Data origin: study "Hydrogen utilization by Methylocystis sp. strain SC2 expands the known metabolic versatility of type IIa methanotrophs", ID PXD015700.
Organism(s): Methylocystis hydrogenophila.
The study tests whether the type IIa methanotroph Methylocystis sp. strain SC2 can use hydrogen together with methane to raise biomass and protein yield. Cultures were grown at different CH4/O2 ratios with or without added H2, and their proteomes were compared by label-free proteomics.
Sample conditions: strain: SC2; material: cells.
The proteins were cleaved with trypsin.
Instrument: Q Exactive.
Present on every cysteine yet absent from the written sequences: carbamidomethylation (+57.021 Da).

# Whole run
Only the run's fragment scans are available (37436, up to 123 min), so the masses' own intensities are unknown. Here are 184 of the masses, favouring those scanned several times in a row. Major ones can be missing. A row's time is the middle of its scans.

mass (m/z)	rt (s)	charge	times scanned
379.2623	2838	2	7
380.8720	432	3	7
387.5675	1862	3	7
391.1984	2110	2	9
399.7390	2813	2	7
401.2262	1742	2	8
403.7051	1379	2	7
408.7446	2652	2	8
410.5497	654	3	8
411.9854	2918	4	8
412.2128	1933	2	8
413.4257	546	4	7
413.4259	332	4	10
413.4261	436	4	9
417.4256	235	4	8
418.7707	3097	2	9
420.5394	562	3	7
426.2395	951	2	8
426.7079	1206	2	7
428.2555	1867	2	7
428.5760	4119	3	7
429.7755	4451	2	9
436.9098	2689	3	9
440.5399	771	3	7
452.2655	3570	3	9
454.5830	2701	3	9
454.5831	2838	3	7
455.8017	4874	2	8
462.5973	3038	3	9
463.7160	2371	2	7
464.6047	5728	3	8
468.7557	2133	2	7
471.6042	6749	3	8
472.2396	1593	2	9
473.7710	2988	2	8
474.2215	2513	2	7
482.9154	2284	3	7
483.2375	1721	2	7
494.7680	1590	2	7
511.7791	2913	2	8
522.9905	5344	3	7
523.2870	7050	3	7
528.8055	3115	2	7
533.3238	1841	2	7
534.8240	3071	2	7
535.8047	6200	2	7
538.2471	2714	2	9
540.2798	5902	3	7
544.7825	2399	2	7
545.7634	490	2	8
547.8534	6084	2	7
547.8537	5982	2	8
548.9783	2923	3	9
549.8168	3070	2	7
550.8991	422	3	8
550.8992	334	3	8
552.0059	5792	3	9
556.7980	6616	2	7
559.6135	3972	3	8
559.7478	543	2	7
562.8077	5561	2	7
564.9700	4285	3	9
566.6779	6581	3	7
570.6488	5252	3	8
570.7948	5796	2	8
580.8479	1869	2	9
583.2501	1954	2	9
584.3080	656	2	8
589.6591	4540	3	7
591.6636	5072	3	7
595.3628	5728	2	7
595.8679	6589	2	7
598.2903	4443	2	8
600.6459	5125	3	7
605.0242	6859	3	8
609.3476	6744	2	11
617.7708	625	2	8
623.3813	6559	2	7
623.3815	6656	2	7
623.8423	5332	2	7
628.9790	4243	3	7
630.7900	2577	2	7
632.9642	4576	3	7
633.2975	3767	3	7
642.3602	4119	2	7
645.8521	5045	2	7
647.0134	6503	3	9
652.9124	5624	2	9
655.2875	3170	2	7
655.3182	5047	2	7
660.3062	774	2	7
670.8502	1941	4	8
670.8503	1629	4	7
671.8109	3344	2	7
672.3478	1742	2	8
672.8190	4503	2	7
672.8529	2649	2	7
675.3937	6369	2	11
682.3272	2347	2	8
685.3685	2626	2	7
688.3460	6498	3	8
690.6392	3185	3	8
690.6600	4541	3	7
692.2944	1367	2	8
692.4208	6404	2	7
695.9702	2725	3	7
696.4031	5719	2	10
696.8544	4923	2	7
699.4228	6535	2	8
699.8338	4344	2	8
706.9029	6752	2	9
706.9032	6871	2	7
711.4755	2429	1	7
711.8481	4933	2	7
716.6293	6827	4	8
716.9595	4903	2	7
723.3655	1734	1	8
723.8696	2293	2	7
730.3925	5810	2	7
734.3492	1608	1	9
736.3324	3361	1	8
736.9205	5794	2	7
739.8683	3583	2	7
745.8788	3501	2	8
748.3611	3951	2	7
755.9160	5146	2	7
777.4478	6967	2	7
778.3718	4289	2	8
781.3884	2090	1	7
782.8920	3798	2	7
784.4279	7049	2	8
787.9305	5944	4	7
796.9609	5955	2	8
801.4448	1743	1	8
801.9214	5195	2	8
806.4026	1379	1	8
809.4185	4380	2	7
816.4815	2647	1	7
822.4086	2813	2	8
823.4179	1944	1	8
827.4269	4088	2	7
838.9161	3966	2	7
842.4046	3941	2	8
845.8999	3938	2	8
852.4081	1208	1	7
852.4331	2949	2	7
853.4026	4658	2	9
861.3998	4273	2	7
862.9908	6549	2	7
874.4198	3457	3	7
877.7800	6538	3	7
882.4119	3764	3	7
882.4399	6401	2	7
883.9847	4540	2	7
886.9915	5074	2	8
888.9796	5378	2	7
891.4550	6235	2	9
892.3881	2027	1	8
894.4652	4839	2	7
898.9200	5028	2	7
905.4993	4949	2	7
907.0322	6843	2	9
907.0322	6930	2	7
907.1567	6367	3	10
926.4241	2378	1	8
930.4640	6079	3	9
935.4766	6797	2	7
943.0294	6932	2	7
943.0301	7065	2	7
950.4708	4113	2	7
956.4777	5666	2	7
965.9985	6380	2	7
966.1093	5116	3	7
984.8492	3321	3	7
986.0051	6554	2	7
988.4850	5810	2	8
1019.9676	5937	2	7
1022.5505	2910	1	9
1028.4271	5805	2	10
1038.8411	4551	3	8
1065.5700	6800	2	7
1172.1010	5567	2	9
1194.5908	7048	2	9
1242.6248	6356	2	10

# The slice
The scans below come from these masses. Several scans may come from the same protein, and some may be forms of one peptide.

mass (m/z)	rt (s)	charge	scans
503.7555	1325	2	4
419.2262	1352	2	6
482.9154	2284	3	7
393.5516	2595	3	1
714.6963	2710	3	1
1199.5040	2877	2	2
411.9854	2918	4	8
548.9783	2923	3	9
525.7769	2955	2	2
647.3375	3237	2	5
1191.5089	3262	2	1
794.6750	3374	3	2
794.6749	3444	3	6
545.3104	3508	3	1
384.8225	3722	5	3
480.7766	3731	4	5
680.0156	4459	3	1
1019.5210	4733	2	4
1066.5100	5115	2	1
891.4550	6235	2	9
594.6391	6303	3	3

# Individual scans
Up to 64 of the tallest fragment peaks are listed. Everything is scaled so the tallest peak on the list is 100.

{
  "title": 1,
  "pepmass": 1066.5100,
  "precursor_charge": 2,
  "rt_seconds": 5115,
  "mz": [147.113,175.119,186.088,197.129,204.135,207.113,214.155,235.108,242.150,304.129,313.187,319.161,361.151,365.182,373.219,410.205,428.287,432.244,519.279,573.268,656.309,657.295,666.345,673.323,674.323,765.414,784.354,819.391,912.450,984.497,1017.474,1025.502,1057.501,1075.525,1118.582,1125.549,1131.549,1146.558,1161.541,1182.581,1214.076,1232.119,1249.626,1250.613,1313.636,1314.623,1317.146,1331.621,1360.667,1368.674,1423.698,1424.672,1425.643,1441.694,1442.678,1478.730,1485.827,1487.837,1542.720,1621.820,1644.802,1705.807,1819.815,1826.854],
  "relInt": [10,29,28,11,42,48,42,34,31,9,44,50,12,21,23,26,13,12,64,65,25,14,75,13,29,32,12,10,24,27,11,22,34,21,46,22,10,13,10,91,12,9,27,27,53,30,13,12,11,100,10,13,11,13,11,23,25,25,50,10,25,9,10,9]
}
Candidate sequences:
* QLANYTQMGGGVM(+15.99)VFSLDGK | almost certain, 99%
Protein: PQQ-dependent dehydrogenase, methanol/ethanol family (EHO51_16425, A0A3G8M8T1, Methylocystis rosea)
What each peak is:
* 147.113 = y1
* 204.135 = y2
* 319.161 = y3
* 432.244 = y4
* 519.279 = y5
* 666.345 = y6
* 765.414 = y7
* 912.450 = y8
* 1125.549 = y11
* 1182.581 = y12
* 1313.636 = y13
* 1441.694 = y14
* 1542.720 = y15
* 1705.807 = y16
* 1819.815 = y17
* 242.150 = b2
* 313.187 = b3
* 819.391 = b7
* 1118.582 = y12-CH4SO
* 1249.626 = y13-CH4SO
* 1424.672 = y14-NH3
* 1478.730 = y15-CH4SO
* 410.205 = b4-NH3
* 573.268 = b5-NH3
* 673.323 = b6-H2O
* 674.323 = b6-NH3
* 214.155 = a2
* 1057.501 = parent-H2O²⁺
* 186.088 = AN internal
* 207.113 = FS-CO internal
* 235.108 = FS internal
* 361.151 = TQM internal

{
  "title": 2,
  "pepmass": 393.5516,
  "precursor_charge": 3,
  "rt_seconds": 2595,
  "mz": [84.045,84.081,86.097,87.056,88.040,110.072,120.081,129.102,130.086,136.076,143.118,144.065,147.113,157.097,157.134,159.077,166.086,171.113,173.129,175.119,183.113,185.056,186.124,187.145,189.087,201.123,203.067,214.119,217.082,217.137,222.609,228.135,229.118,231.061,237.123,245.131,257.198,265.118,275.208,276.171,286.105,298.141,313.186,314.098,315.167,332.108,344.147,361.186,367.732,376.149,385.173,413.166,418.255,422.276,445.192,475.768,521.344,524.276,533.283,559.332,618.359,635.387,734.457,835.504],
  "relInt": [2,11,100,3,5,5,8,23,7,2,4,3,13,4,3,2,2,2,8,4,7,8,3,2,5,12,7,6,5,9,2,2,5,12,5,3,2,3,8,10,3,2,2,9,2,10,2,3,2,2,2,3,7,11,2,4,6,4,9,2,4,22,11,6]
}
Candidate sequences:
* IDDTVNVFKK | almost certain, 99%
Protein: PQQ-dependent dehydrogenase, methanol/ethanol family (EHO51_16425, A0A3G8M8T1, Methylocystis rosea)
What each peak is:
* 147.113 = y1
* 275.208 = y2
* 422.276 = y3
* 521.344 = y4
* 635.387 = y5
* 734.457 = y6
* 367.732 = y6²⁺
* 835.504 = y7
* 418.255 = y7²⁺
* 475.768 = y8²⁺
* 533.283 = y9²⁺
* 229.118 = b2
* 344.147 = b3
* 445.192 = b4
* 129.102 = y1-H2O
* 130.086 = y1-NH3
* 257.198 = y2-H2O
* 618.359 = y5-NH3
* 524.276 = y9-H2O²⁺
* 201.123 = a2
* 186.124 = VN-CO internal
* 189.087 = DT-CO internal
* 203.067 = DD-CO internal
* 214.119 = VN internal
* 217.082 = DT internal
* 231.061 = DD internal
* 276.171 = FK internal
* 313.186 = VNV internal
* 314.098 = DDT-H2O internal
* 315.167 = TVN internal
* 332.108 = DDT internal
* 361.186 = NVF internal
* 84.081 = immonium K-NH3
* 86.097 = immonium L/I
* 87.056 = immonium N
* 88.040 = immonium D
* 120.081 = immonium F

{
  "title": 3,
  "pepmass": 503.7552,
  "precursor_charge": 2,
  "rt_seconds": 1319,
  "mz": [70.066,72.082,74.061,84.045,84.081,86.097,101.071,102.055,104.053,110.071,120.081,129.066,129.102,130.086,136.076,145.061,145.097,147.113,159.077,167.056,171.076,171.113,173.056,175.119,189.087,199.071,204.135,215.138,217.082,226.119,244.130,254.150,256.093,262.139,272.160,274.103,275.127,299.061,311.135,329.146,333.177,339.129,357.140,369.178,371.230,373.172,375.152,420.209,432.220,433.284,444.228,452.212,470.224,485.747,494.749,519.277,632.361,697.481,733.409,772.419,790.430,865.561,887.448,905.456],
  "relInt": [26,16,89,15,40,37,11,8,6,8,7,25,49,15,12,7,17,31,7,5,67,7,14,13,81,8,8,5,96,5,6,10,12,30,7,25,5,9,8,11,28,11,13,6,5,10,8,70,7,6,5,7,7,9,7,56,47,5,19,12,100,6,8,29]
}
Candidate sequences:
* TDGTLVSADK | almost certain, 99%
Protein: PQQ-dependent dehydrogenase, methanol/ethanol family (EHO51_16425, A0A3G8M8T1, Methylocystis rosea)
What each peak is:
* 147.113 = y1
* 262.139 = y2
* 333.177 = y3
* 420.209 = y4
* 519.277 = y5
* 632.361 = y6
* 733.409 = y7
* 790.430 = y8
* 905.456 = y9
* 217.082 = b2
* 274.103 = b3
* 375.152 = b4
* 129.102 = y1-H2O
* 130.086 = y1-NH3
* 244.130 = y2-H2O
* 772.419 = y8-H2O
* 887.448 = y9-H2O
* 444.228 = y9-H2O²⁺
* 199.071 = b2-H2O
* 256.093 = b3-H2O
* 357.140 = b4-H2O
* 470.224 = b5-H2O
* 74.061 = a1
* 189.087 = a2
* 494.749 = parent-H2O²⁺
* 145.061 = DG-CO internal
* 159.077 = GT internal
* 173.056 = DG internal
* 215.138 = TL internal
* 254.150 = GTL-H2O internal
* 272.160 = GTL internal
* 371.230 = GTLV internal
* 373.172 = VSAD internal
* 72.082 = immonium V
* 84.081 = immonium K-NH3
* 86.097 = immonium L/I

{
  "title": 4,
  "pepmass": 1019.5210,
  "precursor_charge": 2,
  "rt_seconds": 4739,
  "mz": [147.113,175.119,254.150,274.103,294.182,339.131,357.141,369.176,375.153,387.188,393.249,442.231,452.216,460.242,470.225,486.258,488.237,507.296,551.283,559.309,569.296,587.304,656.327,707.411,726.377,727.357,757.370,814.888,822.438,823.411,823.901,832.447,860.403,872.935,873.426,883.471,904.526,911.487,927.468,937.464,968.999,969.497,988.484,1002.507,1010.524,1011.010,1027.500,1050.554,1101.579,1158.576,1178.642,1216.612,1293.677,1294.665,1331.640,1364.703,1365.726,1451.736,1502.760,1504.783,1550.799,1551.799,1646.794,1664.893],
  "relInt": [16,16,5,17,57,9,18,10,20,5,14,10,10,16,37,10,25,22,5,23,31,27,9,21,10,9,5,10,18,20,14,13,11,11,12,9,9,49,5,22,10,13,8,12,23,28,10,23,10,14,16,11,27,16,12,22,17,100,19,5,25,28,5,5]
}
Relative to scan 3, this peptide measures about 1031.53 Da heavier. The peaks in common include that scan's b3, b4 and y1. Shifted by that mass: scan 3's y2 to 1293.677 (y11 here), y3 to 1364.703 (y12 here), y4 to 1451.736 (y13 here), y5 to 1550.799 (y14 here).
Candidate sequences:
* TDGTLVSADKIDDTVNVFK | almost certain, 99%
Protein: PQQ-dependent dehydrogenase, methanol/ethanol family (EHO51_16425, A0A3G8M8T1, Methylocystis rosea)
What each peak is:
* 147.113 = y1
* 294.182 = y2
* 393.249 = y3
* 507.296 = y4
* 707.411 = y6
* 822.438 = y7
* 937.464 = y8
* 1050.554 = y9
* 1178.642 = y10
* 1293.677 = y11
* 1364.703 = y12
* 1451.736 = y13
* 726.377 = y13²⁺
* 1550.799 = y14
* 832.447 = y15²⁺
* 911.487 = y17²⁺
* 968.999 = y18²⁺
* 274.103 = b3
* 375.153 = b4
* 488.237 = b5
* 587.304 = b6
* 860.403 = b9
* 988.484 = b10
* 1101.579 = b11
* 551.283 = b11²⁺
* 1216.612 = b12
* 1331.640 = b13
* 823.411 = b16²⁺
* 872.935 = b17²⁺
* 357.141 = b4-H2O
* 470.225 = b5-H2O
* 569.296 = b6-H2O
* 656.327 = b7-H2O
* 727.357 = b8-H2O
* 757.370 = b15-H2O²⁺
* 814.888 = b16-NH3²⁺
* 460.242 = a5
* 559.309 = a6
* 1010.524 = parent-H2O²⁺
* 1011.010 = parent-NH3²⁺
* 387.188 = DGTL internal
* 969.497 = y18²⁺ isotope
* 1551.799 = y14 isotope

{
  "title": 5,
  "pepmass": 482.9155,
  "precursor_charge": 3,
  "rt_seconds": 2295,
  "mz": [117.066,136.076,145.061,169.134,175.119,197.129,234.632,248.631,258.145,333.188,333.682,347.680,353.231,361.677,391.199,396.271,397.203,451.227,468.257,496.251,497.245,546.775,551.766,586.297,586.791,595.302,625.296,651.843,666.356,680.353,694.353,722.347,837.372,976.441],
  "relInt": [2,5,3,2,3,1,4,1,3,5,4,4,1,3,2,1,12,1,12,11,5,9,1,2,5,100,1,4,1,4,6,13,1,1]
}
Candidate sequences:
* SGLPVRDPEYGTR | almost certain, 99%
Protein: PQQ-dependent dehydrogenase, methanol/ethanol family (EHO51_16425, A0A3G8M8T1, Methylocystis rosea)
What each peak is:
* 175.119 = y1
* 333.188 = y3
* 496.251 = y4
* 248.631 = y4²⁺
* 625.296 = y5
* 722.347 = y6
* 361.677 = y6²⁺
* 837.372 = y7
* 497.245 = y8²⁺
* 546.775 = y9²⁺
* 595.302 = y10²⁺
* 397.203 = y10³⁺
* 651.843 = y11²⁺
* 680.353 = y12²⁺
* 145.061 = b2
* 258.145 = b3
* 976.441 = y8-NH3
* 586.791 = y10-NH3²⁺
* 117.066 = a2
* 169.134 = PV-CO internal
* 197.129 = PV internal
* 353.231 = PVR internal
* 468.257 = PVRD internal
* 694.353 = PVRDPE internal
* 136.076 = immonium Y

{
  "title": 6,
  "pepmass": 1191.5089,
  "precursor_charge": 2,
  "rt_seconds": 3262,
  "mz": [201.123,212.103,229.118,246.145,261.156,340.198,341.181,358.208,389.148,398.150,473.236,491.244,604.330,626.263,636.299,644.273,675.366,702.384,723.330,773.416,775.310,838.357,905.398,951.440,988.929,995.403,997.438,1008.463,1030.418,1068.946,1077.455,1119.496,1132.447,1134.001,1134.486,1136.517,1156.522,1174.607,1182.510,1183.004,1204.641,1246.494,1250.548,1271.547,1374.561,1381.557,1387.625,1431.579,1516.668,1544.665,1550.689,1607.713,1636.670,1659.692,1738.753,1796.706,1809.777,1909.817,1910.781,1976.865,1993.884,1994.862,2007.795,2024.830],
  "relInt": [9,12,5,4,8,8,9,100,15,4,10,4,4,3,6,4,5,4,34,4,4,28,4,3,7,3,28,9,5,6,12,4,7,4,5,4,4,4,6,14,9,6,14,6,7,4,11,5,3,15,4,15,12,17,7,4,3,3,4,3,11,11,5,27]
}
Candidate sequences:
* DICPSAMGYHNQGLDSYDPNK | almost certain, 99%
Protein: PQQ-dependent dehydrogenase, methanol/ethanol family (EHO51_16425, A0A3G8M8T1, Methylocystis rosea)
What each peak is:
* 261.156 = y2
* 358.208 = y3
* 473.236 = y4
* 636.299 = y5
* 723.330 = y6
* 838.357 = y7
* 951.440 = y8
* 1008.463 = y9
* 1136.517 = y10
* 1387.625 = y12
* 1550.689 = y13
* 1607.713 = y14
* 1738.753 = y15
* 1809.777 = y16
* 905.398 = y16²⁺
* 1993.884 = y18
* 997.438 = y18²⁺
* 1077.455 = y19²⁺
* 1134.001 = y20²⁺
* 229.118 = b2
* 389.148 = b3
* 644.273 = b6
* 775.310 = b7
* 995.403 = b9
* 1132.447 = b10
* 1246.494 = b11
* 1374.561 = b12
* 1431.579 = b13
* 1544.665 = b14
* 1659.692 = b15
* 2024.830 = b18
* 340.198 = y3-H2O
* 341.181 = y3-NH3
* 1119.496 = y10-NH3
* 1976.865 = y18-NH3
* 988.929 = y18-NH3²⁺
* 1068.946 = y19-NH3²⁺
* 626.263 = b6-H2O
* 2007.795 = b18-NH3
* 201.123 = a2
* 1516.668 = a14
* 1182.510 = parent-H2O²⁺
* 1183.004 = parent-NH3²⁺
* 212.103 = PN internal

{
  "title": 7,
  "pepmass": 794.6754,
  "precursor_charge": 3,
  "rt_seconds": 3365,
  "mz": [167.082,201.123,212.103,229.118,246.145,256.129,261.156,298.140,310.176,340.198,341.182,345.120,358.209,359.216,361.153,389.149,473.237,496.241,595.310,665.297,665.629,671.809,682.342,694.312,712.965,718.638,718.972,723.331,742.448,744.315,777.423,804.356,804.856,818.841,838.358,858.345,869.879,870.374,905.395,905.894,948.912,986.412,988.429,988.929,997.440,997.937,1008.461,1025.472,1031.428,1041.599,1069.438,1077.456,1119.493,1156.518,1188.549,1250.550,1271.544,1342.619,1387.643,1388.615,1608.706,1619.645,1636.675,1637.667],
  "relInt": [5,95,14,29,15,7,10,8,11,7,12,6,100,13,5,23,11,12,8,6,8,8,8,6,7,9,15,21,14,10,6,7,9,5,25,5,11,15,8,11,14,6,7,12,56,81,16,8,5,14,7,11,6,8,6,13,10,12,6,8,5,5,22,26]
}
The same neutral mass as scan 6, at another charge, but 2 min later. Recurring here: that scan's y3, y4, y6, y7, y9, y16²⁺, y18²⁺ and y19²⁺.
Candidate sequences:
* DICPSAMGYHNQGLDSYDPNK | almost certain, 99%
Protein: PQQ-dependent dehydrogenase, methanol/ethanol family (EHO51_16425, A0A3G8M8T1, Methylocystis rosea)
What each peak is:
* 261.156 = y2
* 358.209 = y3
* 473.237 = y4
* 723.331 = y6
* 838.358 = y7
* 1008.461 = y9
* 694.312 = y12²⁺
* 804.356 = y14²⁺
* 869.879 = y15²⁺
* 905.395 = y16²⁺
* 948.912 = y17²⁺
* 997.440 = y18²⁺
* 665.297 = y18³⁺
* 1077.456 = y19²⁺
* 718.638 = y19³⁺
* 229.118 = b2
* 389.149 = b3
* 340.198 = y3-H2O
* 341.182 = y3-NH3
* 1119.493 = y10-NH3
* 988.429 = y18-H2O²⁺
* 988.929 = y18-NH3²⁺
* 201.123 = a2
* 361.153 = a3
* 212.103 = PN internal
* 256.129 = PSA internal
* 345.120 = CPS internal
* 665.629 = y18³⁺ isotope
* 718.972 = y19³⁺ isotope
* 804.856 = y14²⁺ isotope
* 870.374 = y15²⁺ isotope
* 905.894 = y16²⁺ isotope
* 997.937 = y18²⁺ isotope

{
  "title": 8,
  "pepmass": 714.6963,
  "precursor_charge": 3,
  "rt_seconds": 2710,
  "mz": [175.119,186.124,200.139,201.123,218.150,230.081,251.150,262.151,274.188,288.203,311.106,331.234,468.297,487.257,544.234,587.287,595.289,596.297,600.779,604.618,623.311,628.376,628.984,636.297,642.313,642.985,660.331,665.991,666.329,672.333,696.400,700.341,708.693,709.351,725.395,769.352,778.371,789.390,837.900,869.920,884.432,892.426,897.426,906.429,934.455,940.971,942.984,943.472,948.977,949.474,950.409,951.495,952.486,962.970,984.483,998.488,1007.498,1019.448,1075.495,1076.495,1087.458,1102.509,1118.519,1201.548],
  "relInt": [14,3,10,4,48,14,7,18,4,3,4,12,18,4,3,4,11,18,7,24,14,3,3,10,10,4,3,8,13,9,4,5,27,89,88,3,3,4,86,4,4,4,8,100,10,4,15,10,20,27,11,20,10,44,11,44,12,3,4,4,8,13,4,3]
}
Relative to scan 5, the neutral mass is about 695.34 Da heavier. Shifted by that mass, divided by the ion's charge: that scan's y4²⁺ to 596.297 (y10²⁺ here), y6²⁺ to 709.351 (y12²⁺ here), y10²⁺ to 942.984 (y16²⁺ here), y10³⁺ to 628.984 (y16³⁺ here).
Candidate sequences:
* SGLPVRDPEYGTRMDHLAK | highly likely, 90%
Protein: PQQ-dependent dehydrogenase, methanol/ethanol family (EHO51_16425, A0A3G8M8T1, Methylocystis rosea)
What each peak is:
* 218.150 = y2
* 331.234 = y3
* 468.297 = y4
* 596.297 = y10²⁺
* 709.351 = y12²⁺
* 942.984 = y16²⁺
* 628.984 = y16³⁺
* 725.395 = b7
* 951.495 = b9
* 837.900 = b15²⁺
* 906.429 = b16²⁺
* 962.970 = b17²⁺
* 998.488 = b18²⁺
* 200.139 = y2-H2O
* 201.123 = y2-NH3
* 700.341 = y12-H2O²⁺
* 934.455 = b9-NH3
* 897.426 = b16-H2O²⁺
* 708.693 = parent-H2O³⁺
* 251.150 = HL internal

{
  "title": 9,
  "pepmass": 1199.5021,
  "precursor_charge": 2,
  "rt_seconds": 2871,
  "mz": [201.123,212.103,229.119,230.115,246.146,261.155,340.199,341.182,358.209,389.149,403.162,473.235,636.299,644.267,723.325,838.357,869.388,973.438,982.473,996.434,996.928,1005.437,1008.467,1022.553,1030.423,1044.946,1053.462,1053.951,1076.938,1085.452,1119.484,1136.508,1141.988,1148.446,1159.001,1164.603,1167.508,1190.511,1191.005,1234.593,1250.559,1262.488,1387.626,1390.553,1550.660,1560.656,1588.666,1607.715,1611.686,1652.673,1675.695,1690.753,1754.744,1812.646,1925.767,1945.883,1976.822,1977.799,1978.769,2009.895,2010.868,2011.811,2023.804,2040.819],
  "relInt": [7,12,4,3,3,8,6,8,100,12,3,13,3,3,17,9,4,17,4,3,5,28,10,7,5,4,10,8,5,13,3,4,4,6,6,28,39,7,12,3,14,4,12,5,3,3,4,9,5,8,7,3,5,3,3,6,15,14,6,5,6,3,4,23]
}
Relative to scan 7, this peptide measures about 15.99 Da heavier. Recurring here: scan 7's b2, b3, y2, y3, y4, y6, y7 and y9. Shifted by that mass, divided by the ion's charge: scan 7's y18²⁺ to 1005.437, y19²⁺ to 1085.452.
Candidate sequences:
* DICPSAM(+15.99)GYHNQGLDSYDPNK | almost certain, 99%
Protein: PQQ-dependent dehydrogenase, methanol/ethanol family (EHO51_16425, A0A3G8M8T1, Methylocystis rosea)
What each peak is:
* 261.155 = y2
* 358.209 = y3
* 473.235 = y4
* 636.299 = y5
* 723.325 = y6
* 838.357 = y7
* 1008.467 = y9
* 1136.508 = y10
* 1250.559 = y11
* 1387.626 = y12
* 1550.660 = y13
* 1607.715 = y14
* 1754.744 = y15
* 2009.895 = y18
* 1005.437 = y18²⁺
* 1085.452 = y19²⁺
* 1141.988 = y20²⁺
* 229.119 = b2
* 389.149 = b3
* 644.267 = b6
* 1148.446 = b10
* 1262.488 = b11
* 1390.553 = b12
* 1560.656 = b14
* 1675.695 = b15
* 1925.767 = b17
* 2040.819 = b18
* 340.199 = y3-H2O
* 341.182 = y3-NH3
* 1119.484 = y10-NH3
* 1690.753 = y15-CH4SO
* 973.438 = y18-CH4SO²⁺
* 996.434 = y18-H2O²⁺
* 996.928 = y18-NH3²⁺
* 1076.938 = y19-NH3²⁺
* 1611.686 = b15-CH4SO
* 2023.804 = b18-NH3
* 201.123 = a2
* 1167.508 = parent-CH4SO²⁺
* 1190.511 = parent-H2O²⁺
* 1191.005 = parent-NH3²⁺
* 212.103 = PN internal
* 403.162 = PSAM(+15.99) internal

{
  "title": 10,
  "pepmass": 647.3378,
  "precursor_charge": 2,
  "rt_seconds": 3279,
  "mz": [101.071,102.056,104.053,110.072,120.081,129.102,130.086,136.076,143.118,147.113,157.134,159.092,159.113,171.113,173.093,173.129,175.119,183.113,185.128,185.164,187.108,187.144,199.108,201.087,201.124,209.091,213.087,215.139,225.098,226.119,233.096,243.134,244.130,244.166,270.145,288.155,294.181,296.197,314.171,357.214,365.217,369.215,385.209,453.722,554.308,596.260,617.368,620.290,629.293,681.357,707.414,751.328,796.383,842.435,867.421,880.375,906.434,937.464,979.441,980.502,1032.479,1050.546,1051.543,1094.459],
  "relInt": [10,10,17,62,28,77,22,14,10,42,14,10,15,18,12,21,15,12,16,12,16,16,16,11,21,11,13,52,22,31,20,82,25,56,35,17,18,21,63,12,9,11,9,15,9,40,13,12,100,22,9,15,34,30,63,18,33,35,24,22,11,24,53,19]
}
Against scan 4, this peptide measures about 744.37 Da lighter. Shared peaks include scan 4's y1, y2, y6, y8 and y9. Shifted by that mass: that scan's b11 to 357.214 (b3 here).
Candidate sequences:
* DKIDDTVNVFK | almost certain, 99%
Protein: PQQ-dependent dehydrogenase, methanol/ethanol family (EHO51_16425, A0A3G8M8T1, Methylocystis rosea)
What each peak is:
* 147.113 = y1
* 294.181 = y2
* 707.414 = y6
* 937.464 = y8
* 1050.546 = y9
* 244.130 = b2
* 357.214 = b3
* 129.102 = y1-H2O
* 130.086 = y1-NH3
* 226.119 = b2-H2O
* 120.081 = immonium F

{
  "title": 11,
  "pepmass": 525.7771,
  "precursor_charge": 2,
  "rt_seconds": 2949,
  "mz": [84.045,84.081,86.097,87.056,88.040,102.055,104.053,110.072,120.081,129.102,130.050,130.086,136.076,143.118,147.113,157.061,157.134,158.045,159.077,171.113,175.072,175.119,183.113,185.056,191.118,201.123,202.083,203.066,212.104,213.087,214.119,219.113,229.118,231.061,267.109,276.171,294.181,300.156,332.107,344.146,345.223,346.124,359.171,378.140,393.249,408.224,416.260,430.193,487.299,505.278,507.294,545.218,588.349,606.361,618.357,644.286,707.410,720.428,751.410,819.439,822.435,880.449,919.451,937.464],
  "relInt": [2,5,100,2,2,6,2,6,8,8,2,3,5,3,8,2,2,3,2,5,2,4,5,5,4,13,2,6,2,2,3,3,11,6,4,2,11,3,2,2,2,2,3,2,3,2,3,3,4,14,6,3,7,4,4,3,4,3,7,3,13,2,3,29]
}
Relative to scan 2, the neutral mass is about 128.09 Da lighter. The peaks in common include scan 2's b2, b3 and y1. Moved by the same mass: that scan's y3 to 294.181 (y2 here), y4 to 393.249 (y3 here), y5 to 507.294 (y4 here), y6 to 606.361 (y5 here), y7 to 707.410 (y6 here).
Candidate sequences:
* IDDTVNVFK | almost certain, 99%
Protein: PQQ-dependent dehydrogenase, methanol/ethanol family (EHO51_16425, A0A3G8M8T1, Methylocystis rosea)
What each peak is:
* 147.113 = y1
* 294.181 = y2
* 393.249 = y3
* 507.294 = y4
* 606.361 = y5
* 707.410 = y6
* 822.435 = y7
* 937.464 = y8
* 229.118 = b2
* 344.146 = b3
* 129.102 = y1-H2O
* 130.086 = y1-NH3
* 276.171 = y2-H2O
* 919.451 = y8-H2O
* 201.123 = a2
* 203.066 = DD-CO internal
* 214.119 = VN internal
* 231.061 = DD internal
* 332.107 = DDT internal
* 430.193 = DTVN internal
* 84.081 = immonium K-NH3
* 86.097 = immonium L/I
* 87.056 = immonium N
* 88.040 = immonium D
* 120.081 = immonium F

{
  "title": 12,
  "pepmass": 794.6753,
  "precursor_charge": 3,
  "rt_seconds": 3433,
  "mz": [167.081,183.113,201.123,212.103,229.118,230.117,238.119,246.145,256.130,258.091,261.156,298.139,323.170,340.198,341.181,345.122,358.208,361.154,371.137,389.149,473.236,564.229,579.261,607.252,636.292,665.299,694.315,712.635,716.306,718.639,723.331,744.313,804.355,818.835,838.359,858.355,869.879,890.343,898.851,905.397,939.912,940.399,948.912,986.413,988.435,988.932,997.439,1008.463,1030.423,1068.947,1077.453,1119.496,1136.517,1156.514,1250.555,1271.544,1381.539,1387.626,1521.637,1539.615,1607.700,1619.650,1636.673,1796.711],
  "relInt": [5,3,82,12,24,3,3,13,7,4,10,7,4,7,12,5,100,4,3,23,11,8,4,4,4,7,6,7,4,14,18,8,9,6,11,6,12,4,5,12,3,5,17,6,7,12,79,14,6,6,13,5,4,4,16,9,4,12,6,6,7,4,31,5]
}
The same precursor as scan 7. The peaks in common include that scan's y14²⁺, y15²⁺, y16²⁺, y17²⁺, y18²⁺, y18³⁺, y19²⁺ and y19³⁺.
Candidate sequences:
* DICPSAMGYHNQGLDSYDPNK | almost certain, 99%
Protein: PQQ-dependent dehydrogenase, methanol/ethanol family (EHO51_16425, A0A3G8M8T1, Methylocystis rosea)
What each peak is:
* 261.156 = y2
* 358.208 = y3
* 473.236 = y4
* 723.331 = y6
* 838.359 = y7
* 1008.463 = y9
* 1136.517 = y10
* 1250.555 = y11
* 1387.626 = y12
* 694.315 = y12²⁺
* 1607.700 = y14
* 804.355 = y14²⁺
* 869.879 = y15²⁺
* 905.397 = y16²⁺
* 948.912 = y17²⁺
* 997.439 = y18²⁺
* 665.299 = y18³⁺
* 1077.453 = y19²⁺
* 718.639 = y19³⁺
* 229.118 = b2
* 389.149 = b3
* 340.198 = y3-H2O
* 341.181 = y3-NH3
* 1119.496 = y10-NH3
* 939.912 = y17-H2O²⁺
* 940.399 = y17-NH3²⁺
* 988.435 = y18-H2O²⁺
* 988.932 = y18-NH3²⁺
* 1068.947 = y19-NH3²⁺
* 371.137 = b3-H2O
* 201.123 = a2
* 361.154 = a3
* 212.103 = PN internal
* 238.119 = PSA-H2O internal
* 256.130 = PSA internal
* 258.091 = CP internal
* 345.122 = CPS internal
* 607.252 = PSAMGY internal

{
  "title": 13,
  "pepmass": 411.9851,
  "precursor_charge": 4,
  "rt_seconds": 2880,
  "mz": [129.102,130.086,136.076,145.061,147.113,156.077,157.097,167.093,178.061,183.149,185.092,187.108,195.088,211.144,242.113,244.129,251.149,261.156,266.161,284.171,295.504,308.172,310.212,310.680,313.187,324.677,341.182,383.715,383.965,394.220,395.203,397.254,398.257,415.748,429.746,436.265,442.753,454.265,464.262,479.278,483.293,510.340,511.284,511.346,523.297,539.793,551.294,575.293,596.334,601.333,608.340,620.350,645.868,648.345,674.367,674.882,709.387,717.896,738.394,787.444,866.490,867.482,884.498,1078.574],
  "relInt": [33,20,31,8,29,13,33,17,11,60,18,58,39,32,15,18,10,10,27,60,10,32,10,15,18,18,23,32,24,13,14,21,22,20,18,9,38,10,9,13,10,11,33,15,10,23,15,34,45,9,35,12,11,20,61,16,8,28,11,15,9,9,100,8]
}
Candidate sequences:
* LPSGVIGHPIVYQHK | almost certain, 99%
Protein: PQQ-dependent dehydrogenase, methanol/ethanol family (EHO51_16425, A0A3G8M8T1, Methylocystis rosea)
What each peak is:
* 147.113 = y1
* 284.171 = y2
* 575.293 = y4
* 674.367 = y5
* 787.444 = y6
* 884.498 = y7
* 442.753 = y7²⁺
* 295.504 = y7³⁺
* 511.284 = y8²⁺
* 1078.574 = y9
* 539.793 = y9²⁺
* 596.334 = y10²⁺
* 645.868 = y11²⁺
* 717.896 = y13²⁺
* 383.715 = y14⁴⁺
* 211.144 = b2
* 454.265 = b5
* 429.746 = b9²⁺
* 129.102 = y1-H2O
* 130.086 = y1-NH3
* 266.161 = y2-H2O
* 394.220 = y3-H2O
* 395.203 = y3-NH3
* 709.387 = y13-NH3²⁺
* 183.149 = a2
* 145.061 = SG internal
* 157.097 = GV internal
* 167.093 = GH-CO internal
* 185.092 = PS internal
* 195.088 = GH internal
* 242.113 = PSG internal
* 244.129 = SGV internal
* 308.172 = IGH internal
* 310.212 = PIV internal
* 341.182 = PSGV internal
* 601.333 = PIVYQ internal
* 738.394 = PIVYQH internal
* 136.076 = immonium Y
* 383.965 = y14⁴⁺ isotope

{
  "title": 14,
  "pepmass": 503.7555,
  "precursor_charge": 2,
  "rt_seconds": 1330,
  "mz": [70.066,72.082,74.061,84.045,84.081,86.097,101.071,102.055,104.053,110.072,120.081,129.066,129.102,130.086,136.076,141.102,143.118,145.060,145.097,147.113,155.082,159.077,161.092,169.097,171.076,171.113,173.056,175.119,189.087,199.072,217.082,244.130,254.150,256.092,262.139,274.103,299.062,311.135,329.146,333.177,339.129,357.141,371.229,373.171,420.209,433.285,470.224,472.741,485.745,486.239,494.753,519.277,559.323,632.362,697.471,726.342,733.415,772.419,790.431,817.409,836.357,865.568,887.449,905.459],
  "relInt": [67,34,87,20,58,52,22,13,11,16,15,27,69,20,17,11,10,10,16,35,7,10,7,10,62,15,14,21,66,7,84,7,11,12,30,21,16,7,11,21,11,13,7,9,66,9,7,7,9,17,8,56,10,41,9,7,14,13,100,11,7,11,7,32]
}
The same precursor as scan 3 and at about the same time. Shared peaks include that scan's y2, y3, y4, y5, y6, y7, y8 and y9.
Candidate sequences:
* TDGTLVSADK | almost certain, 99%
Protein: PQQ-dependent dehydrogenase, methanol/ethanol family (EHO51_16425, A0A3G8M8T1, Methylocystis rosea)
What each peak is:
* 147.113 = y1
* 262.139 = y2
* 333.177 = y3
* 420.209 = y4
* 519.277 = y5
* 632.362 = y6
* 733.415 = y7
* 790.431 = y8
* 905.459 = y9
* 217.082 = b2
* 274.103 = b3
* 129.102 = y1-H2O
* 130.086 = y1-NH3
* 244.130 = y2-H2O
* 772.419 = y8-H2O
* 887.449 = y9-H2O
* 199.072 = b2-H2O
* 256.092 = b3-H2O
* 357.141 = b4-H2O
* 470.224 = b5-H2O
* 74.061 = a1
* 189.087 = a2
* 494.753 = parent-H2O²⁺
* 145.060 = DG-CO internal
* 159.077 = GT internal
* 173.056 = DG internal
* 371.229 = GTLV internal
* 373.171 = VSAD internal
* 72.082 = immonium V
* 84.081 = immonium K-NH3
* 86.097 = immonium L/I

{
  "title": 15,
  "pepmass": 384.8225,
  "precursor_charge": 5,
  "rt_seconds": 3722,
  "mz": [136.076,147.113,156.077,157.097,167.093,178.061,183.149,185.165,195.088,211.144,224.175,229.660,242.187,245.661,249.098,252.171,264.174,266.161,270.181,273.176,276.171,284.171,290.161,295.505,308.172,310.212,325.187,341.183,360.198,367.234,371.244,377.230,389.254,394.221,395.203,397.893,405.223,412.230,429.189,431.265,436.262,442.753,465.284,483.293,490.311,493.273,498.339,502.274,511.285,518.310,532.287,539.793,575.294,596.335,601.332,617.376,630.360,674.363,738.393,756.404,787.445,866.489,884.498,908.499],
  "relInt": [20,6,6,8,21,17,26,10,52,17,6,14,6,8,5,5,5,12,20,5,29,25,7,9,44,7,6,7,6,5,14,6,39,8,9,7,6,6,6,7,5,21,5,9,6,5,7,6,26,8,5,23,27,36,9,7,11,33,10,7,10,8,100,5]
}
Compared with scan 13, this peptide measures about 275.16 Da heavier. The peaks in common include that scan's y5, y6, y7, y7²⁺, y7³⁺, y8²⁺, y9²⁺ and y10²⁺.
Candidate sequences:
* FKLPSGVIGHPIVYQHK | almost certain, 99%
Protein: PQQ-dependent dehydrogenase, methanol/ethanol family (EHO51_16425, A0A3G8M8T1, Methylocystis rosea)
What each peak is:
* 147.113 = y1
* 284.171 = y2
* 412.230 = y3
* 575.294 = y4
* 674.363 = y5
* 787.445 = y6
* 884.498 = y7
* 442.753 = y7²⁺
* 295.505 = y7³⁺
* 511.285 = y8²⁺
* 539.793 = y9²⁺
* 360.198 = y9³⁺
* 596.335 = y10²⁺
* 397.893 = y10³⁺
* 276.171 = b2
* 389.254 = b3
* 630.360 = b6
* 266.161 = y2-H2O
* 394.221 = y3-H2O
* 395.203 = y3-NH3
* 371.244 = b3-H2O
* 157.097 = GV internal
* 167.093 = GH-CO internal
* 183.149 = LP-CO internal
* 195.088 = GH internal
* 211.144 = LP internal
* 242.187 = KL internal
* 270.181 = GVI internal
* 308.172 = IGH internal
* 310.212 = PIV internal
* 341.183 = PSGV internal
* 405.223 = IGHP internal
* 429.189 = YQH internal
* 601.332 = PIVYQ internal
* 738.393 = PIVYQH internal
* 136.076 = immonium Y

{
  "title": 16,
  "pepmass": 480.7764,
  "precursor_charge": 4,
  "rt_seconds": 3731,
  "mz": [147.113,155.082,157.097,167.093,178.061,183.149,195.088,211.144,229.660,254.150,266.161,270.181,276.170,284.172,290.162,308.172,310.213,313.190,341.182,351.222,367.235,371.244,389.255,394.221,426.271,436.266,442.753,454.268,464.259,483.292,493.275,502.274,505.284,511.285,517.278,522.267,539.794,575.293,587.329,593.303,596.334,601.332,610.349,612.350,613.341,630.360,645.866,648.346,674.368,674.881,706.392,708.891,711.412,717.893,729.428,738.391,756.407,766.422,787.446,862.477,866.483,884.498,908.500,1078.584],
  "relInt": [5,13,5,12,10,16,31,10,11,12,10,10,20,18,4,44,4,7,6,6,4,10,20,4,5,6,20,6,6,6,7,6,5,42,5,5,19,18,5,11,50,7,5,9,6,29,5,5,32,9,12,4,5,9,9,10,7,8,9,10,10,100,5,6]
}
The same neutral mass as scan 15, in a different charge state and at about the same time. Recurring here: that scan's y4, y5, y6, y7, y7²⁺, y8²⁺, y9²⁺ and y10²⁺.
Candidate sequences:
* FKLPSGVIGHPIVYQHK | almost certain, 99%
Protein: PQQ-dependent dehydrogenase, methanol/ethanol family (EHO51_16425, A0A3G8M8T1, Methylocystis rosea)
What each peak is:
* 147.113 = y1
* 284.172 = y2
* 575.293 = y4
* 674.368 = y5
* 787.446 = y6
* 884.498 = y7
* 442.753 = y7²⁺
* 511.285 = y8²⁺
* 1078.584 = y9
* 539.794 = y9²⁺
* 596.334 = y10²⁺
* 645.866 = y11²⁺
* 717.893 = y13²⁺
* 766.422 = y14²⁺
* 276.170 = b2
* 389.255 = b3
* 630.360 = b6
* 729.428 = b7
* 266.161 = y2-H2O
* 394.221 = y3-H2O
* 708.891 = y13-H2O²⁺
* 371.244 = b3-H2O
* 612.350 = b6-H2O
* 711.412 = b7-H2O
* 157.097 = GV internal
* 167.093 = GH-CO internal
* 183.149 = LP-CO internal
* 195.088 = GH internal
* 211.144 = LP internal
* 270.181 = GVI internal
* 308.172 = IGH internal
* 310.213 = PIV internal
* 341.182 = PSGV internal
* 426.271 = KLPS internal
* 454.268 = PSGVI internal
* 601.332 = PIVYQ internal
* 738.391 = PIVYQH internal

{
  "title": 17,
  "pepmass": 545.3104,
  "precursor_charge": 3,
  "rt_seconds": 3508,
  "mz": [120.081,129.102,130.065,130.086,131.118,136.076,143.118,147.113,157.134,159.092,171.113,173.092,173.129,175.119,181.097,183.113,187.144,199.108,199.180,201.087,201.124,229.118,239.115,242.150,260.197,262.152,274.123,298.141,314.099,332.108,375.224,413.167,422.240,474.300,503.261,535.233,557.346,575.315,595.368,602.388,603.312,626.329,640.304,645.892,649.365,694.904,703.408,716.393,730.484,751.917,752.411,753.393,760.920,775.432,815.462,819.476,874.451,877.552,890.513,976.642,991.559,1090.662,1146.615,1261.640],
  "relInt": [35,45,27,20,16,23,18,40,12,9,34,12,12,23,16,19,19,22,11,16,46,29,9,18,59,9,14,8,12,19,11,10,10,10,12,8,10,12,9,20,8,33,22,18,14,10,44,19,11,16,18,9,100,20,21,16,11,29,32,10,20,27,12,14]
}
Relative to scan 2, the neutral mass is about 455.28 Da heavier. Recurring here: scan 2's b2 and y1. Shifted by that mass, divided by the ion's charge: that scan's y2 to 730.484 (y6 here), y3 to 877.552 (y7 here), y5 to 1090.662 (y9 here), y6²⁺ to 595.368 (y10²⁺ here), y7²⁺ to 645.892 (y11²⁺ here).
Candidate sequences:
* IDDTVNVFKKVDLK | almost certain, 99%
Protein: PQQ-dependent dehydrogenase, methanol/ethanol family (EHO51_16425, A0A3G8M8T1, Methylocystis rosea)
What each peak is:
* 147.113 = y1
* 260.197 = y2
* 375.224 = y3
* 602.388 = y5
* 730.484 = y6
* 877.552 = y7
* 1090.662 = y9
* 595.368 = y10²⁺
* 645.892 = y11²⁺
* 703.408 = y12²⁺
* 760.920 = y13²⁺
* 229.118 = b2
* 129.102 = y1-H2O
* 130.086 = y1-NH3
* 751.917 = y13-H2O²⁺
* 752.411 = y13-NH3²⁺
* 201.124 = a2
* 314.099 = DDT-H2O internal
* 332.108 = DDT internal
* 120.081 = immonium F

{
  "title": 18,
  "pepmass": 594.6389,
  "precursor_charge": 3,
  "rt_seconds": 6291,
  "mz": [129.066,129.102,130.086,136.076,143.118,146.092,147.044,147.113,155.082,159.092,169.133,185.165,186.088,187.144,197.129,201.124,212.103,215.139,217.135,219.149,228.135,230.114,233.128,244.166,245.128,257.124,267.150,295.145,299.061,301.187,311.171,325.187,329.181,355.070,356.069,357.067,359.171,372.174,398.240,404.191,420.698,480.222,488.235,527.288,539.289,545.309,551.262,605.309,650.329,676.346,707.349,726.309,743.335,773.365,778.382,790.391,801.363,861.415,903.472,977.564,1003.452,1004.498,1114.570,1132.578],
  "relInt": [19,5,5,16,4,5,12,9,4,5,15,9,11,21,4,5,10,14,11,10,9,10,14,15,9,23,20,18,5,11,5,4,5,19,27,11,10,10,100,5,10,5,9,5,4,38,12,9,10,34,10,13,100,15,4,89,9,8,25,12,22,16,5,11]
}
Candidate sequences:
* AGQFFVGATLNMFPGPK | almost certain, 99%
Protein: PQQ-dependent dehydrogenase, methanol/ethanol family (EHO51_16425, A0A3G8M8T1, Methylocystis rosea)
What each peak is:
* 147.113 = y1
* 244.166 = y2
* 301.187 = y3
* 398.240 = y4
* 545.309 = y5
* 676.346 = y6
* 790.391 = y7
* 903.472 = y8
* 1132.578 = y11
* 129.066 = b2
* 257.124 = b3
* 404.191 = b4
* 551.262 = b5
* 650.329 = b6
* 707.349 = b7
* 778.382 = b8
* 129.102 = y1-H2O
* 130.086 = y1-NH3
* 773.365 = y7-NH3
* 1114.570 = y11-H2O
* 861.415 = b9-H2O
* 155.082 = PG internal
* 186.088 = GQ internal
* 187.144 = TL-CO internal
* 197.129 = TL-H2O internal
* 212.103 = GAT-H2O internal
* 215.139 = TL internal
* 217.135 = FP-CO internal
* 228.135 = LN internal
* 230.114 = GAT internal
* 245.128 = FP internal
* 267.150 = FF-CO internal
* 295.145 = FF internal
* 311.171 = TLN-H2O internal
* 329.181 = TLN internal
* 480.222 = GQFF internal

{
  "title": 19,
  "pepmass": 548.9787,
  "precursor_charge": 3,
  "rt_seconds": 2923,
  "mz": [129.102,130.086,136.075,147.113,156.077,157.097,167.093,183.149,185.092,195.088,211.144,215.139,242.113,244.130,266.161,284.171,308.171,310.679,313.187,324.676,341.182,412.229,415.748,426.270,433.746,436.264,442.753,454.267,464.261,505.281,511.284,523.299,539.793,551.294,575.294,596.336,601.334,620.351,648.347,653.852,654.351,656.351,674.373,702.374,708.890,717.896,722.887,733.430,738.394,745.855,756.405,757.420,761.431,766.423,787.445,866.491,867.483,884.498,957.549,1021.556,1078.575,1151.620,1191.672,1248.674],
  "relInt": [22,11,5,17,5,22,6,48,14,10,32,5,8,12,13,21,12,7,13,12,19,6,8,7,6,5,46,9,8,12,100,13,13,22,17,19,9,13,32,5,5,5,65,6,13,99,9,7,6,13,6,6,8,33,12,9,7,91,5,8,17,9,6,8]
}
The same neutral mass as scan 13, at another charge. Shared peaks include that scan's y6, y7, y7²⁺, y8²⁺, y9, y9²⁺, y10²⁺ and y13²⁺.
Candidate sequences:
* LPSGVIGHPIVYQHK | almost certain, 99%
Protein: PQQ-dependent dehydrogenase, methanol/ethanol family (EHO51_16425, A0A3G8M8T1, Methylocystis rosea)
What each peak is:
* 147.113 = y1
* 284.171 = y2
* 412.229 = y3
* 575.294 = y4
* 787.445 = y6
* 884.498 = y7
* 442.753 = y7²⁺
* 1021.556 = y8
* 511.284 = y8²⁺
* 1078.575 = y9
* 539.793 = y9²⁺
* 1191.672 = y10
* 596.336 = y10²⁺
* 717.896 = y13²⁺
* 766.423 = y14²⁺
* 211.144 = b2
* 454.267 = b5
* 761.431 = b8
* 129.102 = y1-H2O
* 130.086 = y1-NH3
* 266.161 = y2-H2O
* 708.890 = y13-H2O²⁺
* 757.420 = y14-H2O²⁺
* 183.149 = a2
* 426.270 = a5
* 157.097 = GV internal
* 167.093 = GH-CO internal
* 185.092 = PS internal
* 195.088 = GH internal
* 242.113 = PSG internal
* 244.130 = SGV internal
* 308.171 = IGH internal
* 341.182 = PSGV internal
* 601.334 = PIVYQ internal
* 738.394 = PIVYQH internal
* 136.075 = immonium Y

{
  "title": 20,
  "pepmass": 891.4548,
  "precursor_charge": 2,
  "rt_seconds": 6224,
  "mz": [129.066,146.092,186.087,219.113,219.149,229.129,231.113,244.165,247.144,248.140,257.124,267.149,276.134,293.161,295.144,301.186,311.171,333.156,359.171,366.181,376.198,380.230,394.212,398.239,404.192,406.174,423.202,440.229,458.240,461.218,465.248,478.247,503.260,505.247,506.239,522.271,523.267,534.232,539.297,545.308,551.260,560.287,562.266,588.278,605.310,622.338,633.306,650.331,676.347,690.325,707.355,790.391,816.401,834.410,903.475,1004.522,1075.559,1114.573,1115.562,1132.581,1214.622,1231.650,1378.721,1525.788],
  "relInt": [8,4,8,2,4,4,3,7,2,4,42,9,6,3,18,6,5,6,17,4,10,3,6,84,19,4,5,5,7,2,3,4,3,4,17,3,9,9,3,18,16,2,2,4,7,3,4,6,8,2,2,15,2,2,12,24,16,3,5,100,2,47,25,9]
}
Same neutral mass as scan 18, at another charge. Recurring here: scan 18's y2, y3, y4, y5, y6, y7, y8 and y11.
Candidate sequences:
* AGQFFVGATLNMFPGPK | almost certain, 99%
Protein: PQQ-dependent dehydrogenase, methanol/ethanol family (EHO51_16425, A0A3G8M8T1, Methylocystis rosea)
What each peak is:
* 244.165 = y2
* 301.186 = y3
* 398.239 = y4
* 545.308 = y5
* 676.347 = y6
* 790.391 = y7
* 903.475 = y8
* 1004.522 = y9
* 1075.559 = y10
* 1132.581 = y11
* 1231.650 = y12
* 1378.721 = y13
* 1525.788 = y14
* 129.066 = b2
* 257.124 = b3
* 404.192 = b4
* 551.260 = b5
* 650.331 = b6
* 707.355 = b7
* 380.230 = y4-H2O
* 1114.573 = y11-H2O
* 1115.562 = y11-NH3
* 1214.622 = y12-NH3
* 534.232 = b5-NH3
* 633.306 = b6-NH3
* 690.325 = b7-NH3
* 229.129 = a3
* 376.198 = a4
* 523.267 = a5
* 622.338 = a6
* 186.087 = GQ internal
* 219.149 = FV-CO internal
* 247.144 = FV internal
* 248.140 = QF-CO internal
* 267.149 = FF-CO internal
* 276.134 = QF internal
* 295.144 = FF internal
* 333.156 = GQF internal
* 394.212 = FFV internal
* 423.202 = QFF internal
* 506.239 = LNMF internal
* 522.271 = QFFV internal

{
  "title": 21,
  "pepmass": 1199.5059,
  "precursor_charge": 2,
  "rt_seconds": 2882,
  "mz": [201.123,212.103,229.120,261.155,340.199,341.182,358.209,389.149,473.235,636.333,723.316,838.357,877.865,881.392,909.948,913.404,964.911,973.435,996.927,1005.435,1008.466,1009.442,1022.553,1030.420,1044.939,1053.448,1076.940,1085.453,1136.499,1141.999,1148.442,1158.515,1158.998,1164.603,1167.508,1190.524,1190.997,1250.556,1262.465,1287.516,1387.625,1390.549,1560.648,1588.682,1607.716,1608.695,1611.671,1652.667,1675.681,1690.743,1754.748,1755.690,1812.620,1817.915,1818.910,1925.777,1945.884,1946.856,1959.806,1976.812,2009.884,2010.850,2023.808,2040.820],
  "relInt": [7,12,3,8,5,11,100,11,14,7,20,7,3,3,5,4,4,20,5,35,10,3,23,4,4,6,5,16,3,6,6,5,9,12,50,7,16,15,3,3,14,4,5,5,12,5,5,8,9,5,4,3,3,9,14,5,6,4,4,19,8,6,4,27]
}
Same precursor as scan 9 and at about the same time. Shared peaks include scan 9's y11, y12, y14, y15, y18, y18²⁺, y19²⁺ and y20²⁺.
Candidate sequences:
* DICPSAM(+15.99)GYHNQGLDSYDPNK | almost certain, 99%
Protein: PQQ-dependent dehydrogenase, methanol/ethanol family (EHO51_16425, A0A3G8M8T1, Methylocystis rosea)
What each peak is:
* 261.155 = y2
* 358.209 = y3
* 473.235 = y4
* 838.357 = y7
* 1008.466 = y9
* 1250.556 = y11
* 1387.625 = y12
* 1607.716 = y14
* 1754.748 = y15
* 877.865 = y15²⁺
* 913.404 = y16²⁺
* 2009.884 = y18
* 1005.435 = y18²⁺
* 1085.453 = y19²⁺
* 1141.999 = y20²⁺
* 229.120 = b2
* 389.149 = b3
* 1148.442 = b10
* 1390.549 = b12
* 1560.648 = b14
* 1675.681 = b15
* 1925.777 = b17
* 2040.820 = b18
* 340.199 = y3-H2O
* 341.182 = y3-NH3
* 1690.743 = y15-CH4SO
* 881.392 = y16-CH4SO²⁺
* 973.435 = y18-CH4SO²⁺
* 996.927 = y18-NH3²⁺
* 1053.448 = y19-CH4SO²⁺
* 1076.940 = y19-NH3²⁺
* 1976.812 = b18-CH4SO
* 2023.808 = b18-NH3
* 201.123 = a2
* 1167.508 = parent-CH4SO²⁺
* 1190.997 = parent-NH3²⁺
* 212.103 = PN internal

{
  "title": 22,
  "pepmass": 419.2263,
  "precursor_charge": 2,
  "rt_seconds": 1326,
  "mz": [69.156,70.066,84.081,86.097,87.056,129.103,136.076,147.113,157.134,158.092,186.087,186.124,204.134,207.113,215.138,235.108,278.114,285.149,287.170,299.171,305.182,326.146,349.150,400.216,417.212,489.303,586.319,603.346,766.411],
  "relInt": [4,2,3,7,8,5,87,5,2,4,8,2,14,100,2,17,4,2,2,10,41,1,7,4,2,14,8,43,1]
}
Candidate sequences:
* AYNAITGK | almost certain, 99%
Protein: PQQ-dependent dehydrogenase, methanol/ethanol family (EHO51_16425, A0A3G8M8T1, Methylocystis rosea)
What each peak is:
* 147.113 = y1
* 204.134 = y2
* 305.182 = y3
* 489.303 = y5
* 603.346 = y6
* 766.411 = y7
* 235.108 = b2
* 349.150 = b3
* 129.103 = y1-H2O
* 186.124 = y2-H2O
* 287.170 = y3-H2O
* 586.319 = y6-NH3
* 207.113 = a2
* 158.092 = NA-CO internal
* 186.087 = NA internal
* 215.138 = IT internal
* 278.114 = YN internal
* 299.171 = NAI internal
* 400.216 = NAIT internal
* 84.081 = immonium K-NH3
* 86.097 = immonium L/I
* 87.056 = immonium N
* 136.076 = immonium Y

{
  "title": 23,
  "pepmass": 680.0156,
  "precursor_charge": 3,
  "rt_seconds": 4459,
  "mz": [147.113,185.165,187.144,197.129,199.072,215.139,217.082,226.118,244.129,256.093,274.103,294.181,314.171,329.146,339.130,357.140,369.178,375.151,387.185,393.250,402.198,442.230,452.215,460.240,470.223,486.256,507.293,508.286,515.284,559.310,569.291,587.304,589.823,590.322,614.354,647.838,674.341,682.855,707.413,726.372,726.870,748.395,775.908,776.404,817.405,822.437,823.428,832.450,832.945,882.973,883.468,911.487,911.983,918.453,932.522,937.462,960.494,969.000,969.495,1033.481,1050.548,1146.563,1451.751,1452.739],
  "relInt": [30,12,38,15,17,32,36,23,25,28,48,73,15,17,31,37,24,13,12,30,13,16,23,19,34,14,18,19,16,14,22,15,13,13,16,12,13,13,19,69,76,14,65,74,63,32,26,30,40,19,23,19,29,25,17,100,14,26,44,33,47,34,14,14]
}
The same neutral mass as scan 4, at another charge, but 5 min earlier. Recurring here: that scan's y7, y8, y9, y13, y13²⁺, y15²⁺, y17²⁺ and y18²⁺.
Candidate sequences:
* TDGTLVSADKIDDTVNVFK | almost certain, 99%
Protein: PQQ-dependent dehydrogenase, methanol/ethanol family (EHO51_16425, A0A3G8M8T1, Methylocystis rosea)
What each peak is:
* 147.113 = y1
* 294.181 = y2
* 393.250 = y3
* 197.129 = y3²⁺
* 507.293 = y4
* 707.413 = y6
* 822.437 = y7
* 937.462 = y8
* 1050.548 = y9
* 589.823 = y10²⁺
* 682.855 = y12²⁺
* 1451.751 = y13
* 726.372 = y13²⁺
* 775.908 = y14²⁺
* 832.450 = y15²⁺
* 882.973 = y16²⁺
* 911.487 = y17²⁺
* 969.000 = y18²⁺
* 217.082 = b2
* 274.103 = b3
* 375.151 = b4
* 587.304 = b6
* 674.341 = b7
* 199.072 = b2-H2O
* 256.093 = b3-H2O
* 357.140 = b4-H2O
* 470.223 = b5-H2O
* 569.291 = b6-H2O
* 559.310 = a6
* 187.144 = TL-CO internal
* 215.139 = TL internal
* 244.129 = DK internal
* 387.185 = DGTL internal
* 402.198 = SADK internal
* 590.322 = y10²⁺ isotope
* 726.870 = y13²⁺ isotope
* 776.404 = y14²⁺ isotope
* 832.945 = y15²⁺ isotope
* 883.468 = y16²⁺ isotope
* 911.983 = y17²⁺ isotope
* 969.495 = y18²⁺ isotope

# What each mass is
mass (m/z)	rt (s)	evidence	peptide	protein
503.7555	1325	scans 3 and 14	TDGTLVSADK	PQQ-dependent dehydrogenase, methanol/ethanol family (A0A3G8M8T1)
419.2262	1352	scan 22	AYNAITGK	PQQ-dependent dehydrogenase, methanol/ethanol family (A0A3G8M8T1)
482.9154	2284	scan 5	SGLPVRDPEYGTR	PQQ-dependent dehydrogenase, methanol/ethanol family (A0A3G8M8T1)
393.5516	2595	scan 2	IDDTVNVFKK	PQQ-dependent dehydrogenase, methanol/ethanol family (A0A3G8M8T1)
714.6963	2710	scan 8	SGLPVRDPEYGTRMDHLAK	PQQ-dependent dehydrogenase, methanol/ethanol family (A0A3G8M8T1)
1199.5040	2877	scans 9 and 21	DICPSAM(+15.99)GYHNQGLDSYDPNK	PQQ-dependent dehydrogenase, methanol/ethanol family (A0A3G8M8T1)
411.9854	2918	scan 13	LPSGVIGHPIVYQHK	PQQ-dependent dehydrogenase, methanol/ethanol family (A0A3G8M8T1)
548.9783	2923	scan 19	LPSGVIGHPIVYQHK	PQQ-dependent dehydrogenase, methanol/ethanol family (A0A3G8M8T1)
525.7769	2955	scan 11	IDDTVNVFK	PQQ-dependent dehydrogenase, methanol/ethanol family (A0A3G8M8T1)
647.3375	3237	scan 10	DKIDDTVNVFK	PQQ-dependent dehydrogenase, methanol/ethanol family (A0A3G8M8T1)
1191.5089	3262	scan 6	DICPSAMGYHNQGLDSYDPNK	PQQ-dependent dehydrogenase, methanol/ethanol family (A0A3G8M8T1)
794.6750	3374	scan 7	DICPSAMGYHNQGLDSYDPNK	PQQ-dependent dehydrogenase, methanol/ethanol family (A0A3G8M8T1)
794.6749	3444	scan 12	DICPSAMGYHNQGLDSYDPNK	PQQ-dependent dehydrogenase, methanol/ethanol family (A0A3G8M8T1)
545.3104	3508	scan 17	IDDTVNVFKKVDLK	PQQ-dependent dehydrogenase, methanol/ethanol family (A0A3G8M8T1)
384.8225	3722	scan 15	FKLPSGVIGHPIVYQHK	PQQ-dependent dehydrogenase, methanol/ethanol family (A0A3G8M8T1)
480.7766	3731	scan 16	FKLPSGVIGHPIVYQHK	PQQ-dependent dehydrogenase, methanol/ethanol family (A0A3G8M8T1)
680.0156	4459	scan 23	TDGTLVSADKIDDTVNVFK	PQQ-dependent dehydrogenase, methanol/ethanol family (A0A3G8M8T1)
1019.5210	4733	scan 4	TDGTLVSADKIDDTVNVFK	PQQ-dependent dehydrogenase, methanol/ethanol family (A0A3G8M8T1)
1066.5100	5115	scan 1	QLANYTQMGGGVM(+15.99)VFSLDGK	PQQ-dependent dehydrogenase, methanol/ethanol family (A0A3G8M8T1)
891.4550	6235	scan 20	AGQFFVGATLNMFPGPK	PQQ-dependent dehydrogenase, methanol/ethanol family (A0A3G8M8T1)
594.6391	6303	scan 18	AGQFFVGATLNMFPGPK	PQQ-dependent dehydrogenase, methanol/ethanol family (A0A3G8M8T1)

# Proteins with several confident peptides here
- Scans 1, 2, 3, 4, 5, 6, 7, 8, 9, 10, 11, 12, 13, 14, 15, 16, 17, 18, 19, 20, 21, 22 and 23: 14 peptides of PQQ-dependent dehydrogenase, methanol/ethanol family (EHO51_16425, A0A3G8M8T1, Methylocystis rosea). These scans cover residues 368-431, 454-470, 484-491, 537-553 and 591-610 of its 624 residues.